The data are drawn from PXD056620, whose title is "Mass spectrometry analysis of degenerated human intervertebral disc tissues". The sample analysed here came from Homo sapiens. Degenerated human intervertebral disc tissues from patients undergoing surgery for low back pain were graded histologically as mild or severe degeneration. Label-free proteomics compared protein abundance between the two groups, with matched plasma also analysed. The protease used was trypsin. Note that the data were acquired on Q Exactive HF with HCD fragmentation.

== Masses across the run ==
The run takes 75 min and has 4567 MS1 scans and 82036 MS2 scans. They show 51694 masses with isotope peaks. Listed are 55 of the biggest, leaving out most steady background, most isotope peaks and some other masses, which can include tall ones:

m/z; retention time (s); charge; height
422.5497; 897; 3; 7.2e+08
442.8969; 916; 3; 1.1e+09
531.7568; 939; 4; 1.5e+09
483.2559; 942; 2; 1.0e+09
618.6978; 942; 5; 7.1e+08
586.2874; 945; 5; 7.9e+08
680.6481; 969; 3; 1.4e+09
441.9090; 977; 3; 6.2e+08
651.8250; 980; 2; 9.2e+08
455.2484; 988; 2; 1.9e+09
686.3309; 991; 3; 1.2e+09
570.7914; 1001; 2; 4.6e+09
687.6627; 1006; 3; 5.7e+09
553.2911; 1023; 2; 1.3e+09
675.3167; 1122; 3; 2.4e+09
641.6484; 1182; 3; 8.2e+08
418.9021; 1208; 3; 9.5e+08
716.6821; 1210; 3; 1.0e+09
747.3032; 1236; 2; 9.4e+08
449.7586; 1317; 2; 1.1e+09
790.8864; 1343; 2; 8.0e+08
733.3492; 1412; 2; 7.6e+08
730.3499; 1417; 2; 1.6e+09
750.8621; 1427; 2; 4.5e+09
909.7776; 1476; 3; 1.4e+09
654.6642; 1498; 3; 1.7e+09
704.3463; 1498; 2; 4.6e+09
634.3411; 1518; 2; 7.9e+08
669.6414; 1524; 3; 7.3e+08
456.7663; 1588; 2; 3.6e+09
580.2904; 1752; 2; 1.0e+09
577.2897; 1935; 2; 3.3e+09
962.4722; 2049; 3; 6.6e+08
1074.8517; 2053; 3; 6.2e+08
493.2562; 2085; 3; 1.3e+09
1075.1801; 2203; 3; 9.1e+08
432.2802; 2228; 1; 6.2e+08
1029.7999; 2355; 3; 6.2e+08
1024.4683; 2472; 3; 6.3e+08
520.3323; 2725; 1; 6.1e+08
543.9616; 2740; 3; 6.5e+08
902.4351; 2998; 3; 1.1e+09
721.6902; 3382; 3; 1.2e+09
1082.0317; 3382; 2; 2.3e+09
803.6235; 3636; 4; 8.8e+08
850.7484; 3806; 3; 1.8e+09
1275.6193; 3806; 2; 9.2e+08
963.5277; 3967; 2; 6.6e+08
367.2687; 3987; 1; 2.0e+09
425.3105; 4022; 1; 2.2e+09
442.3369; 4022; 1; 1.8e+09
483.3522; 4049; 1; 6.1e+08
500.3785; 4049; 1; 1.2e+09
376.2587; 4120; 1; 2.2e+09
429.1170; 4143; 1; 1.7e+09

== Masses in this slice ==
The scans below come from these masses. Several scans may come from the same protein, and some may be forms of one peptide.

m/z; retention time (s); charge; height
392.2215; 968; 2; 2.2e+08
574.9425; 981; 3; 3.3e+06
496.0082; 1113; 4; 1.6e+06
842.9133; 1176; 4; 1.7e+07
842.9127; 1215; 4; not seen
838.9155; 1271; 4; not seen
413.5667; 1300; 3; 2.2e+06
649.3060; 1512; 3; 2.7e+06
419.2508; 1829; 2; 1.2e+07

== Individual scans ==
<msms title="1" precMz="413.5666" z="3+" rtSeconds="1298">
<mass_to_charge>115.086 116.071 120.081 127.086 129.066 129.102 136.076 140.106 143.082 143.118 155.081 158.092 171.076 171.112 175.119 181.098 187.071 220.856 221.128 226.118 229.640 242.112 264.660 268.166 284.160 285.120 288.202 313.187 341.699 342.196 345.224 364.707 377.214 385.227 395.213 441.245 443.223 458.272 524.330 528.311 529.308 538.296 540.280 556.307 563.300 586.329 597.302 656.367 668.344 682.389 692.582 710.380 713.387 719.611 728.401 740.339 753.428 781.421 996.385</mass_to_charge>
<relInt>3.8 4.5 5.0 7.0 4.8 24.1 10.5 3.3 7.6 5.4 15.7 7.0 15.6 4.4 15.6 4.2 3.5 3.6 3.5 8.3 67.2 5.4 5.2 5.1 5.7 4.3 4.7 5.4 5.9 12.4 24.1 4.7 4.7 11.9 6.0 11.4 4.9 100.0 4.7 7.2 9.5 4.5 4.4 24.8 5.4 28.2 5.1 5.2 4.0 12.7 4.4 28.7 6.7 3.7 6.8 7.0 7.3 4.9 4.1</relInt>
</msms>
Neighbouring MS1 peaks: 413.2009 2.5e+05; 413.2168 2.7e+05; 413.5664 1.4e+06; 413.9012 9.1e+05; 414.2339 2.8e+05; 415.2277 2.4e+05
Call: AGEKGLPGAP[+15.9949]GLR [probable]
Source protein: Collagen alpha-1(II) chain (COL2A1, P02458)
What each peak is: 458.272 y4, 229.640 y4²⁺, 710.380 b8, 586.329 y6, 556.307 b6, 345.224 y3, 155.081 PG internal, 171.076 P[+15.9949]G internal, 175.119 y1, 682.389 a8, 342.196 y7²⁺, 441.245 y4-NH3, 529.308 y5, 226.118 PGA internal, 143.082 P[+15.9949]G-CO internal, 753.428 a9, 528.311 a6, 127.086 PG-CO internal, 158.092 y1-NH3, 284.160 P[+15.9949]GL internal, 242.112 GAP[+15.9949] internal, 143.118 GL-CO internal, 268.166 GLP internal, 443.223 b5, 781.421 b9, 129.066 b2, 288.202 y2, 538.296 b6-H2O, 171.112 GL internal, 187.071 GE internal, 221.128 y4-NH3²⁺

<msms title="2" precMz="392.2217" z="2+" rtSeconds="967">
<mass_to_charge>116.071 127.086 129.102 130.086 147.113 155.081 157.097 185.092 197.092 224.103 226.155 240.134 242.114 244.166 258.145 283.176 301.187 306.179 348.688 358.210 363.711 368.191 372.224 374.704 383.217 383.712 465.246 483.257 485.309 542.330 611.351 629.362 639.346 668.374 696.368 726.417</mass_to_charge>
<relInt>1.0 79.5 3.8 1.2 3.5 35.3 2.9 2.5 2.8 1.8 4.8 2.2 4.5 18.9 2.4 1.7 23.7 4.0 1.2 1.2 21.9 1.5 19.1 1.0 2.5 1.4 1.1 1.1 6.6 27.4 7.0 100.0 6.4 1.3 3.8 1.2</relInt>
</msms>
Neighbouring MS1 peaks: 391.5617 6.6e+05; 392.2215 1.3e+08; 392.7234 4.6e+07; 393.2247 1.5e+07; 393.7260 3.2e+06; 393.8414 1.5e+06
Call: GPSGLAGPK [secure]
Source protein: Collagen alpha-1(II) chain (COL2A1, P02458)
What each peak is: 629.362 y7, 127.086 a2, 155.081 b2, 542.330 y6, 301.187 y3, 363.711 y8²⁺, 372.224 y4, 244.166 y2, 611.351 y7-H2O, 485.309 y5, 226.155 y2-H2O, 242.114 b3, 306.179 y7-H2O²⁺, 129.102 y1-H2O, 147.113 y1, 157.097 PS-CO internal, 383.217 precursor-H2O²⁺, 185.092 PS internal, 258.145 SGL internal, 240.134 SGL-H2O internal, 224.103 b3-H2O, 283.176 y3-H2O, 383.712 precursor-NH3²⁺, 726.417 y8, 130.086 y1-NH3, 483.257 b6, 465.246 b6-H2O

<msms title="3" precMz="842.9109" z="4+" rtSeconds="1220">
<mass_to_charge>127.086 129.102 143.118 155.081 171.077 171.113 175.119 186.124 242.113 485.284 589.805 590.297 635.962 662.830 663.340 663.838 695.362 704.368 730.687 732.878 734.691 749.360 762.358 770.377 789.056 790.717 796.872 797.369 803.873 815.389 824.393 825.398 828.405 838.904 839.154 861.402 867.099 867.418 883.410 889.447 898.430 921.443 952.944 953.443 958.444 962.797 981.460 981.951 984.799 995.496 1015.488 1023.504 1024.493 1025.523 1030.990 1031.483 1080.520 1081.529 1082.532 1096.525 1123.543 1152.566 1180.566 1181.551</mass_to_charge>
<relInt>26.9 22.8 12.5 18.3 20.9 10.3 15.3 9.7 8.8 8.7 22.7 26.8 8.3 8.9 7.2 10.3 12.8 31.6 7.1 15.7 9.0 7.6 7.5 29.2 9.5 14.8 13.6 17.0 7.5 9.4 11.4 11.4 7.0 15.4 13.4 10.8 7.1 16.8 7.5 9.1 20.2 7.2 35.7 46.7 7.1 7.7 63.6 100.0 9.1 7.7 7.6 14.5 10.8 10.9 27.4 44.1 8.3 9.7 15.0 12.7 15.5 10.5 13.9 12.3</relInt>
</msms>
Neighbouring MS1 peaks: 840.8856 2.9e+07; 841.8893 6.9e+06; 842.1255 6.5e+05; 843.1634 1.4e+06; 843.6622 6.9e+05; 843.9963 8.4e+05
Call: GLTGRP[+15.9949]GDAGPQGKVGPSGAP[+15.9949]GEDGRP[+15.9949]GPP[+15.9949]GPQGAR [outside chance]
Source protein: Collagen alpha-1(II) chain (COL2A1, P02458), if the peptide is right
What each peak is: 981.460 y21²⁺, 953.443 y20²⁺+i, 1031.483 y22²⁺+i, 952.944 y20²⁺, 704.368 b15²⁺, 770.377 b8, 1030.990 y22²⁺, 589.805 y12²⁺, 898.430 b10, 797.369 y16²⁺+i, 732.878 b16²⁺, 1123.543 b12, 175.119 y1, 1180.566 b13, 796.872 y16²⁺, 695.362 b15-H2O²⁺, 143.118 a2, 824.393 y26³⁺, 1152.566 a13, 171.113 b2, 242.113 GPS internal, 485.284 b5, 995.496 b11, 749.360 y24³⁺, 867.099 y28³⁺

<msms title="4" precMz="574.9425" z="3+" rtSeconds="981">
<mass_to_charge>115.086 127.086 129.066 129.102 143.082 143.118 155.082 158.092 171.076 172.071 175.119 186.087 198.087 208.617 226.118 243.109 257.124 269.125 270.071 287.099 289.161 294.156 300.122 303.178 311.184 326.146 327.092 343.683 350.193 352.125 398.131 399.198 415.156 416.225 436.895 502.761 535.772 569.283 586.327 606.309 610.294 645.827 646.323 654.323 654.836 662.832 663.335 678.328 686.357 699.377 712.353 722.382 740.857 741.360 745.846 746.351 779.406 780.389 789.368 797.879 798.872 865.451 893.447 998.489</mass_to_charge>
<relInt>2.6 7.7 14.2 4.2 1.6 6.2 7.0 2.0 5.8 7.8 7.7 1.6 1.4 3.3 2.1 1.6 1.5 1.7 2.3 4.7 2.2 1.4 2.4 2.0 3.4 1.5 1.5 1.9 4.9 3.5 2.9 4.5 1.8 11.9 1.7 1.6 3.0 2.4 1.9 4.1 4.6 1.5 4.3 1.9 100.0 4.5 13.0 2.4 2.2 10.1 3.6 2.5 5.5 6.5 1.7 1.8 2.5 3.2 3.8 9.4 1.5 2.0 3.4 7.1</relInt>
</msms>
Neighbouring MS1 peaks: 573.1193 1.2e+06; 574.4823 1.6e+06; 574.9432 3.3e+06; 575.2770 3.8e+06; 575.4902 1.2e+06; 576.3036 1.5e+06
Call: GANGDPGRP[+15.9949]GEP[+15.9949]GLP[+15.9949]GAR [favoured]
Source protein: Collagen alpha-1(II) chain (COL2A1, P02458), if the peptide is right
What each peak is: 654.836 y13²⁺, 129.066 b2, 416.225 y4, 699.377 y7, 797.879 y16²⁺, 172.071 NG internal, 175.119 y1, 127.086 PG-CO internal, 998.489 y10, 155.082 PG internal, 741.360 y15²⁺+i, 171.076 P[+15.9949]G internal, 740.857 y15²⁺, 350.193 y7²⁺, 287.099 NGD internal, 610.294 PGRP[+15.9949]GE internal, 399.198 y4-NH3, 646.323 y13-NH3²⁺, 606.309 y12²⁺, 789.368 y16-NH3²⁺, 712.353 y14²⁺, 311.184 PGR internal, 208.617 y4²⁺, 398.131 b5-NH3, 569.283 y11-NH3²⁺, 158.092 y1-NH3, 303.178 y3, 586.327 y6, 415.156 b5, 186.087 AN internal, 143.082 P[+15.9949]G-CO internal, 243.109 b3, 645.827 y13-H2O²⁺

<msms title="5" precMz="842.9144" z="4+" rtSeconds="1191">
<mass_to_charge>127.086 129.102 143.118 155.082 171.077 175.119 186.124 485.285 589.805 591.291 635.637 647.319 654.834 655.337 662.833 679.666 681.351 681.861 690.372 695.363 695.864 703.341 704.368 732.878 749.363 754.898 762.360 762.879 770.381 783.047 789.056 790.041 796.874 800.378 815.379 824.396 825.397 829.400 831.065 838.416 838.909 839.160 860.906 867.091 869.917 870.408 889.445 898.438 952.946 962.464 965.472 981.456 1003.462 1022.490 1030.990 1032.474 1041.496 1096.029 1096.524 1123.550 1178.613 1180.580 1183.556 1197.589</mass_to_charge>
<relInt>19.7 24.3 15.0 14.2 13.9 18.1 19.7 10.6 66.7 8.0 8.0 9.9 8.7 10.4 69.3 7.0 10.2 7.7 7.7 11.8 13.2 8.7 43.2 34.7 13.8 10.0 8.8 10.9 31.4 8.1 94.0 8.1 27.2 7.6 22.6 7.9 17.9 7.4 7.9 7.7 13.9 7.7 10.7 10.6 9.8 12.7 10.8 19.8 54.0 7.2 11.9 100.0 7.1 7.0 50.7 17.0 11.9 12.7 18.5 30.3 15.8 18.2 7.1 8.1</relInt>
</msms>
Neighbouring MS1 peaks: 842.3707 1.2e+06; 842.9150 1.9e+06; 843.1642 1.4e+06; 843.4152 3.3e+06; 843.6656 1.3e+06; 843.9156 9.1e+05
Call: GLTGRP[+15.9949]GDAGPQGKVGPSGAP[+15.9949]GEDGRP[+15.9949]GPP[+15.9949]GPQGAR [outside chance]
Source protein: Collagen alpha-1(II) chain (COL2A1, P02458), if the peptide is right
What each peak is: 981.456 y21²⁺, 589.805 y12²⁺, 952.946 y20²⁺, 1030.990 y22²⁺, 704.368 b15²⁺, 732.878 b16²⁺, 770.381 b8, 1123.550 b12, 796.874 y16²⁺, 898.438 b10, 127.086 GP-CO internal, 186.124 GK internal, 1096.524 b24²⁺+i, 1180.580 b13, 175.119 y1, 1178.613 y12, 143.118 a2, 155.082 GP internal, 171.077 P[+15.9949]G internal, 749.363 y24³⁺, 695.864 b15-NH3²⁺, 1096.029 b24²⁺, 965.472 y10, 695.363 b15-H2O²⁺, 860.906 y18²⁺, 485.285 b5, 867.091 y28³⁺, 655.337 b14²⁺+i, 647.319 y13²⁺, 654.834 b14²⁺, 635.637 y20³⁺, 824.396 y26³⁺, 838.416 precursor-H2O⁴⁺, 1022.490 y22-NH3²⁺

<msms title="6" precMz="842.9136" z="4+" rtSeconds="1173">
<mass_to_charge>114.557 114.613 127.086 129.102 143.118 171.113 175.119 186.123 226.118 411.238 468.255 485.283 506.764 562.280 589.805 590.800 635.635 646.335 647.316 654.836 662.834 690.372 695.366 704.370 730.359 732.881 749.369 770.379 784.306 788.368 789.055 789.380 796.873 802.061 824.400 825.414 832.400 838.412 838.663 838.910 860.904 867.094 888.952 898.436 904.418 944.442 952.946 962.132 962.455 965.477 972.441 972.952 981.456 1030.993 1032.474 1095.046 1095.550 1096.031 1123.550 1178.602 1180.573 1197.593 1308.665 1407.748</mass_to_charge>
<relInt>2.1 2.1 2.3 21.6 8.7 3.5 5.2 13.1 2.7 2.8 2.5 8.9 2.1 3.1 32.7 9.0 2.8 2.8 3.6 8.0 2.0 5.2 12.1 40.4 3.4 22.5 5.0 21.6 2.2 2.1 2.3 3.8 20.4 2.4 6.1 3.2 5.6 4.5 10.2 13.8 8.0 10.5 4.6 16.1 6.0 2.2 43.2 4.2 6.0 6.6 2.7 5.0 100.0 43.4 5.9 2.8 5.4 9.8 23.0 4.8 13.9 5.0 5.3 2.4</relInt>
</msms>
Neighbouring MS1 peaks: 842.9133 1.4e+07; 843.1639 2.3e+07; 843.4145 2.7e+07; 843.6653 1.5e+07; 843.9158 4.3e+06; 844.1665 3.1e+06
Call: GLTGRP[+15.9949]GDAGPQGKVGPSGAP[+15.9949]GEDGRP[+15.9949]GPP[+15.9949]GPQGAR [outside chance]
Source protein: Collagen alpha-1(II) chain (COL2A1, P02458), if the peptide is right
What each peak is: 981.456 y21²⁺, 1030.993 y22²⁺, 952.946 y20²⁺, 704.370 b15²⁺, 589.805 y12²⁺, 1123.550 b12, 732.881 b16²⁺, 770.379 b8, 796.873 y16²⁺, 898.436 b10, 1180.573 b13, 838.910 precursor-NH3⁴⁺+i, 186.123 GK internal, 695.366 b15-H2O²⁺, 867.094 y28³⁺, 838.663 precursor-NH3⁴⁺, 1096.031 b24²⁺, 485.283 b5, 143.118 a2, 860.904 y18²⁺, 654.836 b14²⁺, 965.477 y10, 824.400 y26³⁺, 904.418 y19²⁺, 832.400 y17²⁺, 1095.550 a12, 1308.665 b14, 175.119 y1, 749.369 y24³⁺, 972.952 y21-NH3²⁺, 1178.602 y12, 888.952 b20²⁺, 838.412 precursor-H2O⁴⁺, 962.132 y31³⁺, 647.316 y13²⁺, 171.113 b2, 730.359 y23³⁺, 562.280 b12²⁺, 1095.046 y23²⁺, 411.238 PQGK internal, 635.635 y20³⁺, 226.118 PQ internal, 972.441 y21-H2O²⁺, 468.255 b5-NH3, 1407.748 b15, 802.061 b26³⁺, 944.442 y20-NH3²⁺, 788.368 y16-NH3²⁺

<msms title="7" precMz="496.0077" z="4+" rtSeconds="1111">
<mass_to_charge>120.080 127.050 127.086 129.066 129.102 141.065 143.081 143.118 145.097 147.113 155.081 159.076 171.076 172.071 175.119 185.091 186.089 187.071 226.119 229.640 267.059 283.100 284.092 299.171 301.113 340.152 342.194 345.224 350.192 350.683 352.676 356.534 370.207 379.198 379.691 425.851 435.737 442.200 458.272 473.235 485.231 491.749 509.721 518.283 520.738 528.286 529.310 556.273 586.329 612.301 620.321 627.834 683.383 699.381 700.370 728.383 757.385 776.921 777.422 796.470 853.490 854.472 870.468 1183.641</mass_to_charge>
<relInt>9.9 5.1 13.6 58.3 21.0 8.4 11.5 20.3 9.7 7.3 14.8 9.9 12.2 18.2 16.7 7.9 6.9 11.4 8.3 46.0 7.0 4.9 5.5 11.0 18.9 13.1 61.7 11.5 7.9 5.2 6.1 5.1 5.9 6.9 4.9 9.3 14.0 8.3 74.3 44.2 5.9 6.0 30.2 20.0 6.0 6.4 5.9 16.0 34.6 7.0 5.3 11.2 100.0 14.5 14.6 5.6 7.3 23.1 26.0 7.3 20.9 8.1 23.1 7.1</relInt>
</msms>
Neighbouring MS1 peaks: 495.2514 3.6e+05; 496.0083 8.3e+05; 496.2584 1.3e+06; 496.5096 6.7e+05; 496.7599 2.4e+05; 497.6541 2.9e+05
Compared with scan 1, the neutral mass is about 742.32 Da heavier. The peaks in common include scan 1's y1, y3, y4, y4²⁺, y5 and y6.
Call: GANGEP[+15.9949]GKAGEKGLP[+15.9949]GAP[+15.9949]GLR [favoured]
Source protein: Collagen alpha-1(II) chain (COL2A1, P02458), if the peptide is right
What each peak is: 683.383 y14-NH3²⁺, 458.272 y4, 129.066 b2, 229.640 y4²⁺, 586.329 y6, 777.422 y16²⁺+i, 776.921 y16²⁺, 518.283 y16³⁺, 301.113 NGE internal, 172.071 NG internal, 175.119 y1, 556.273 P[+15.9949]GKAGE internal, 699.381 y7, 171.076 P[+15.9949]G internal, 345.224 y3, 143.081 P[+15.9949]G-CO internal, 187.071 GE internal, 627.834 y13²⁺, 299.171 P[+15.9949]GK internal, 159.076 GE-CO internal, 350.192 y7²⁺, 185.091 AP[+15.9949] internal, 1183.641 y12, 186.089 AN internal, 491.749 precursor-NH3⁴⁺, 529.310 y5, 370.207 P[+15.9949]GKA internal, 283.100 b4-NH3

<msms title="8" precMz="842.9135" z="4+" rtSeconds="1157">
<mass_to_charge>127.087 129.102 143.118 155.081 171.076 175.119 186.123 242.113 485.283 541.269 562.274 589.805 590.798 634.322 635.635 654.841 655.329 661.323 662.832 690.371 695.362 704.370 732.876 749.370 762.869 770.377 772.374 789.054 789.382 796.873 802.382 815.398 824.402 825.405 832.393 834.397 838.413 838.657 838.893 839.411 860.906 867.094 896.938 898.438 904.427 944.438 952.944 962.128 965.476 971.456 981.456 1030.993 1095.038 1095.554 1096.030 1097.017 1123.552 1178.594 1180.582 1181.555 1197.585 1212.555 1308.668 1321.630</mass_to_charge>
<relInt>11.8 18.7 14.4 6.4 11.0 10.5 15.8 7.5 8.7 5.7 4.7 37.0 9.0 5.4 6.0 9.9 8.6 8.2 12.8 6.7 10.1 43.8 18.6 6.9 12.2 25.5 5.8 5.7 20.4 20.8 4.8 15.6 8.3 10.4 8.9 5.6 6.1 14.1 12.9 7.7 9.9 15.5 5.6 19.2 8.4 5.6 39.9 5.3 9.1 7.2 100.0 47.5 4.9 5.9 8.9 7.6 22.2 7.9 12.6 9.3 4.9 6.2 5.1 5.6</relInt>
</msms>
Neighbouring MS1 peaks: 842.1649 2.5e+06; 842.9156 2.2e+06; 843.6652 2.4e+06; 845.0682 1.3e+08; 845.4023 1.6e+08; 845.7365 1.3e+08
Call: GLTGRP[+15.9949]GDAGPQGKVGPSGAP[+15.9949]GEDGRP[+15.9949]GPP[+15.9949]GPQGAR [outside chance]
Source protein: Collagen alpha-1(II) chain (COL2A1, P02458), if the peptide is right
What each peak is: 981.456 y21²⁺, 1030.993 y22²⁺, 704.370 b15²⁺, 952.944 y20²⁺, 589.805 y12²⁺, 770.377 b8, 1123.552 b12, 796.873 y16²⁺, 898.438 b10, 732.876 b16²⁺, 186.123 GK internal, 867.094 y28³⁺, 143.118 a2, 838.657 precursor-NH3⁴⁺, 1180.582 b13, 127.087 GP-CO internal, 171.076 P[+15.9949]G internal, 175.119 y1, 695.362 b15-H2O²⁺, 860.906 y18²⁺, 654.841 b14²⁺, 965.476 y10, 590.798 b13²⁺, 832.393 y17²⁺, 1096.030 b24²⁺, 485.283 b5, 904.427 y19²⁺, 824.402 y26³⁺, 1178.594 y12, 242.113 GPS internal, 749.370 y24³⁺, 155.081 GP internal, 838.413 precursor-H2O⁴⁺, 635.635 y20³⁺, 1095.554 a12, 944.438 y20-NH3²⁺, 962.128 y31³⁺, 1308.668 b14, 1095.038 y23²⁺, 562.274 b12²⁺

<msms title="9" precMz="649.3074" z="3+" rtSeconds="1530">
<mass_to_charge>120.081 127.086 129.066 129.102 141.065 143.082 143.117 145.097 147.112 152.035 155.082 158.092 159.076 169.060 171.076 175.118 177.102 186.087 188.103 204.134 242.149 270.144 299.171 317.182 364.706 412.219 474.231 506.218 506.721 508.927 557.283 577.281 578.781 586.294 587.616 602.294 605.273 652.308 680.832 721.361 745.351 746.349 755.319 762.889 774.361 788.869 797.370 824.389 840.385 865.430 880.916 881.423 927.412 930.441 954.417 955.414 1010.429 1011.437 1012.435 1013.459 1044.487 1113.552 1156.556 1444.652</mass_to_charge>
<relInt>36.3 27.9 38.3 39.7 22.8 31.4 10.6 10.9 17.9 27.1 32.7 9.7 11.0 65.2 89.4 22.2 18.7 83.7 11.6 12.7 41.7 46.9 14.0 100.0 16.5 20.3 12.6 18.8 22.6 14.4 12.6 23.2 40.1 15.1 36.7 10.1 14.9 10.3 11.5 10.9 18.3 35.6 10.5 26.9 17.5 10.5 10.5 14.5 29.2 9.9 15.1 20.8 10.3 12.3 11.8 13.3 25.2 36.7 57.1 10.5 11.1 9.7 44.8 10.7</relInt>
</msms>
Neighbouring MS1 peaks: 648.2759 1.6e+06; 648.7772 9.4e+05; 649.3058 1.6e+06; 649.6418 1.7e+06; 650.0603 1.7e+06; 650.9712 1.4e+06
Call: GQP[+15.9949]GVMGFP[+15.9949]GP[+15.9949]KGANGEP[+15.9949]GK [favoured]
Source protein: Collagen alpha-1(II) chain (COL2A1, P02458), if the peptide is right
What each peak is: 317.182 y3, 186.087 b2, 169.060 b2-NH3, 270.144 P[+15.9949]GV internal, 1156.556 y12, 578.781 y12²⁺, 129.102 y1-H2O, 587.616 y18³⁺, 120.081 imm. F, 746.349 y15²⁺, 881.423 y18²⁺+i, 412.219 P[+15.9949]GP[+15.9949]K internal, 745.351 y8, 147.112 y1, 880.916 y18²⁺, 605.273 P[+15.9949]GVMGF internal, 824.389 y17²⁺, 299.171 y3-H2O, 204.134 y2, 680.832 y14²⁺, 158.092 a2

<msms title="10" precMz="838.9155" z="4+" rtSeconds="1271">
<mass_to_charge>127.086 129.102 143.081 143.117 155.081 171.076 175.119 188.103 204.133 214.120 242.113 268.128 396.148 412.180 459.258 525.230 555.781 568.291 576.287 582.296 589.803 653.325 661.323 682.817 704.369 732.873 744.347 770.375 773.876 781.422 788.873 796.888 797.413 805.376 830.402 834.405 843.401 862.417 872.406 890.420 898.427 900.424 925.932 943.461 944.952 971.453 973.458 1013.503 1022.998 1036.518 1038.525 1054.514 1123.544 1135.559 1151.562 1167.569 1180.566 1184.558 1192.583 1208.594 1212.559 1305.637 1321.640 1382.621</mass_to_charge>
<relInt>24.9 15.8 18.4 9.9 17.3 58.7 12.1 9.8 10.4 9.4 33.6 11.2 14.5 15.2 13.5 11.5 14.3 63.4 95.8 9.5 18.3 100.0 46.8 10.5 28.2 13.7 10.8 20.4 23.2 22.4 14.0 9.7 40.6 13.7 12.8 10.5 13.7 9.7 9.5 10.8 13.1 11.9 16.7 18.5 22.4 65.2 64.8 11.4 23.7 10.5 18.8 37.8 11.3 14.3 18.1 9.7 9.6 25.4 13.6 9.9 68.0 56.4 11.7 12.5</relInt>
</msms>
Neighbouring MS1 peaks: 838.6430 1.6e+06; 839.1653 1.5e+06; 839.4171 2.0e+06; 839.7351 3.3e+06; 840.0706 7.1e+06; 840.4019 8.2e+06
Call: GLTGRP[+15.9949]GDAGPQGKVGPSGAPGEDGRP[+15.9949]GPP[+15.9949]GPQGAR [outside chance]
Source protein: Collagen alpha-1(II) chain (COL2A1, P02458), if the peptide is right
What each peak is: 973.458 y21²⁺, 568.291 y6-NH3, 242.113 GPS internal, 704.369 b15²⁺, 1022.998 y22²⁺, 944.952 y20²⁺, 770.375 b8, 589.803 y12²⁺, 788.873 y16²⁺, 732.873 b16²⁺, 898.427 b10, 175.119 y1, 1123.544 b12, 268.128 P[+15.9949]GP internal, 834.405 b27³⁺, 143.117 a2, 1180.566 b13

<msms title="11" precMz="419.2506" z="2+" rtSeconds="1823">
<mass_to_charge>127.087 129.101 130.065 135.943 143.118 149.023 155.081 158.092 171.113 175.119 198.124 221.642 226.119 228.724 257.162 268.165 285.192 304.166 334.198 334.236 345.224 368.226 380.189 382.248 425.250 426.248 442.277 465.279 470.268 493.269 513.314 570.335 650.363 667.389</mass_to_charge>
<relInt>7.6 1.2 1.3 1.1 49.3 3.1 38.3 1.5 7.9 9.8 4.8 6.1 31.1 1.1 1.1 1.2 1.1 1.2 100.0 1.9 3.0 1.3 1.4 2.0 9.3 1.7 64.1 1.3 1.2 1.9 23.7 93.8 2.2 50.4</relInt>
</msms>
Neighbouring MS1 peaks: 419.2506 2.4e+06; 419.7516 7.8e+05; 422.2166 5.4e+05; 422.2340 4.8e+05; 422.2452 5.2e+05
Call: GLPGAPGLR [secure]
Source protein: Collagen alpha-1(II) chain (COL2A1, P02458)
What each peak is: 334.198 y7²⁺, 570.335 y6, 442.277 y4, 667.389 y7, 143.118 a2, 155.081 PG internal, 226.119 PGA internal, 513.314 y5, 175.119 y1, 425.250 y4-NH3, 171.113 b2, 127.087 PG-CO internal, 221.642 y4²⁺, 345.224 y3, 650.363 y7-NH3, 158.092 y1-NH3, 268.165 b3, 257.162 y5²⁺

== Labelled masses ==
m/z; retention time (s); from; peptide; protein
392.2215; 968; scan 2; GPSGLAGPK; COL2A1
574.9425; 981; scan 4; GANGDPGRP[+15.9949]GEP[+15.9949]GLP[+15.9949]GAR (uncertain); COL2A1, if the peptide is right
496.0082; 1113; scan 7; GANGEP[+15.9949]GKAGEKGLP[+15.9949]GAP[+15.9949]GLR (uncertain); COL2A1, if the peptide is right
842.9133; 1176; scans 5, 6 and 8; GLTGRP[+15.9949]GDAGPQGKVGPSGAP[+15.9949]GEDGRP[+15.9949]GPP[+15.9949]GPQGAR (only a guess); COL2A1, if the peptide is right
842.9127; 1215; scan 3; GLTGRP[+15.9949]GDAGPQGKVGPSGAP[+15.9949]GEDGRP[+15.9949]GPP[+15.9949]GPQGAR (only a guess); COL2A1, if the peptide is right
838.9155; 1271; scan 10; GLTGRP[+15.9949]GDAGPQGKVGPSGAPGEDGRP[+15.9949]GPP[+15.9949]GPQGAR (only a guess); COL2A1, if the peptide is right
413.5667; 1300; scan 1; AGEKGLPGAP[+15.9949]GLR; COL2A1
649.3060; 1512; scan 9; GQP[+15.9949]GVMGFP[+15.9949]GP[+15.9949]KGANGEP[+15.9949]GK (uncertain); COL2A1, if the peptide is right
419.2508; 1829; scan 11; GLPGAPGLR; COL2A1

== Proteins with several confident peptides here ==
- Scans 1, 2 and 11: 3 peptides of Collagen alpha-1(II) chain (COL2A1, P02458). These scans cover residues 534-542 and 617-629 of its 1487 residues. Scans 3, 4, 5, 6, 7, 8, 9 and 10 may belong here too.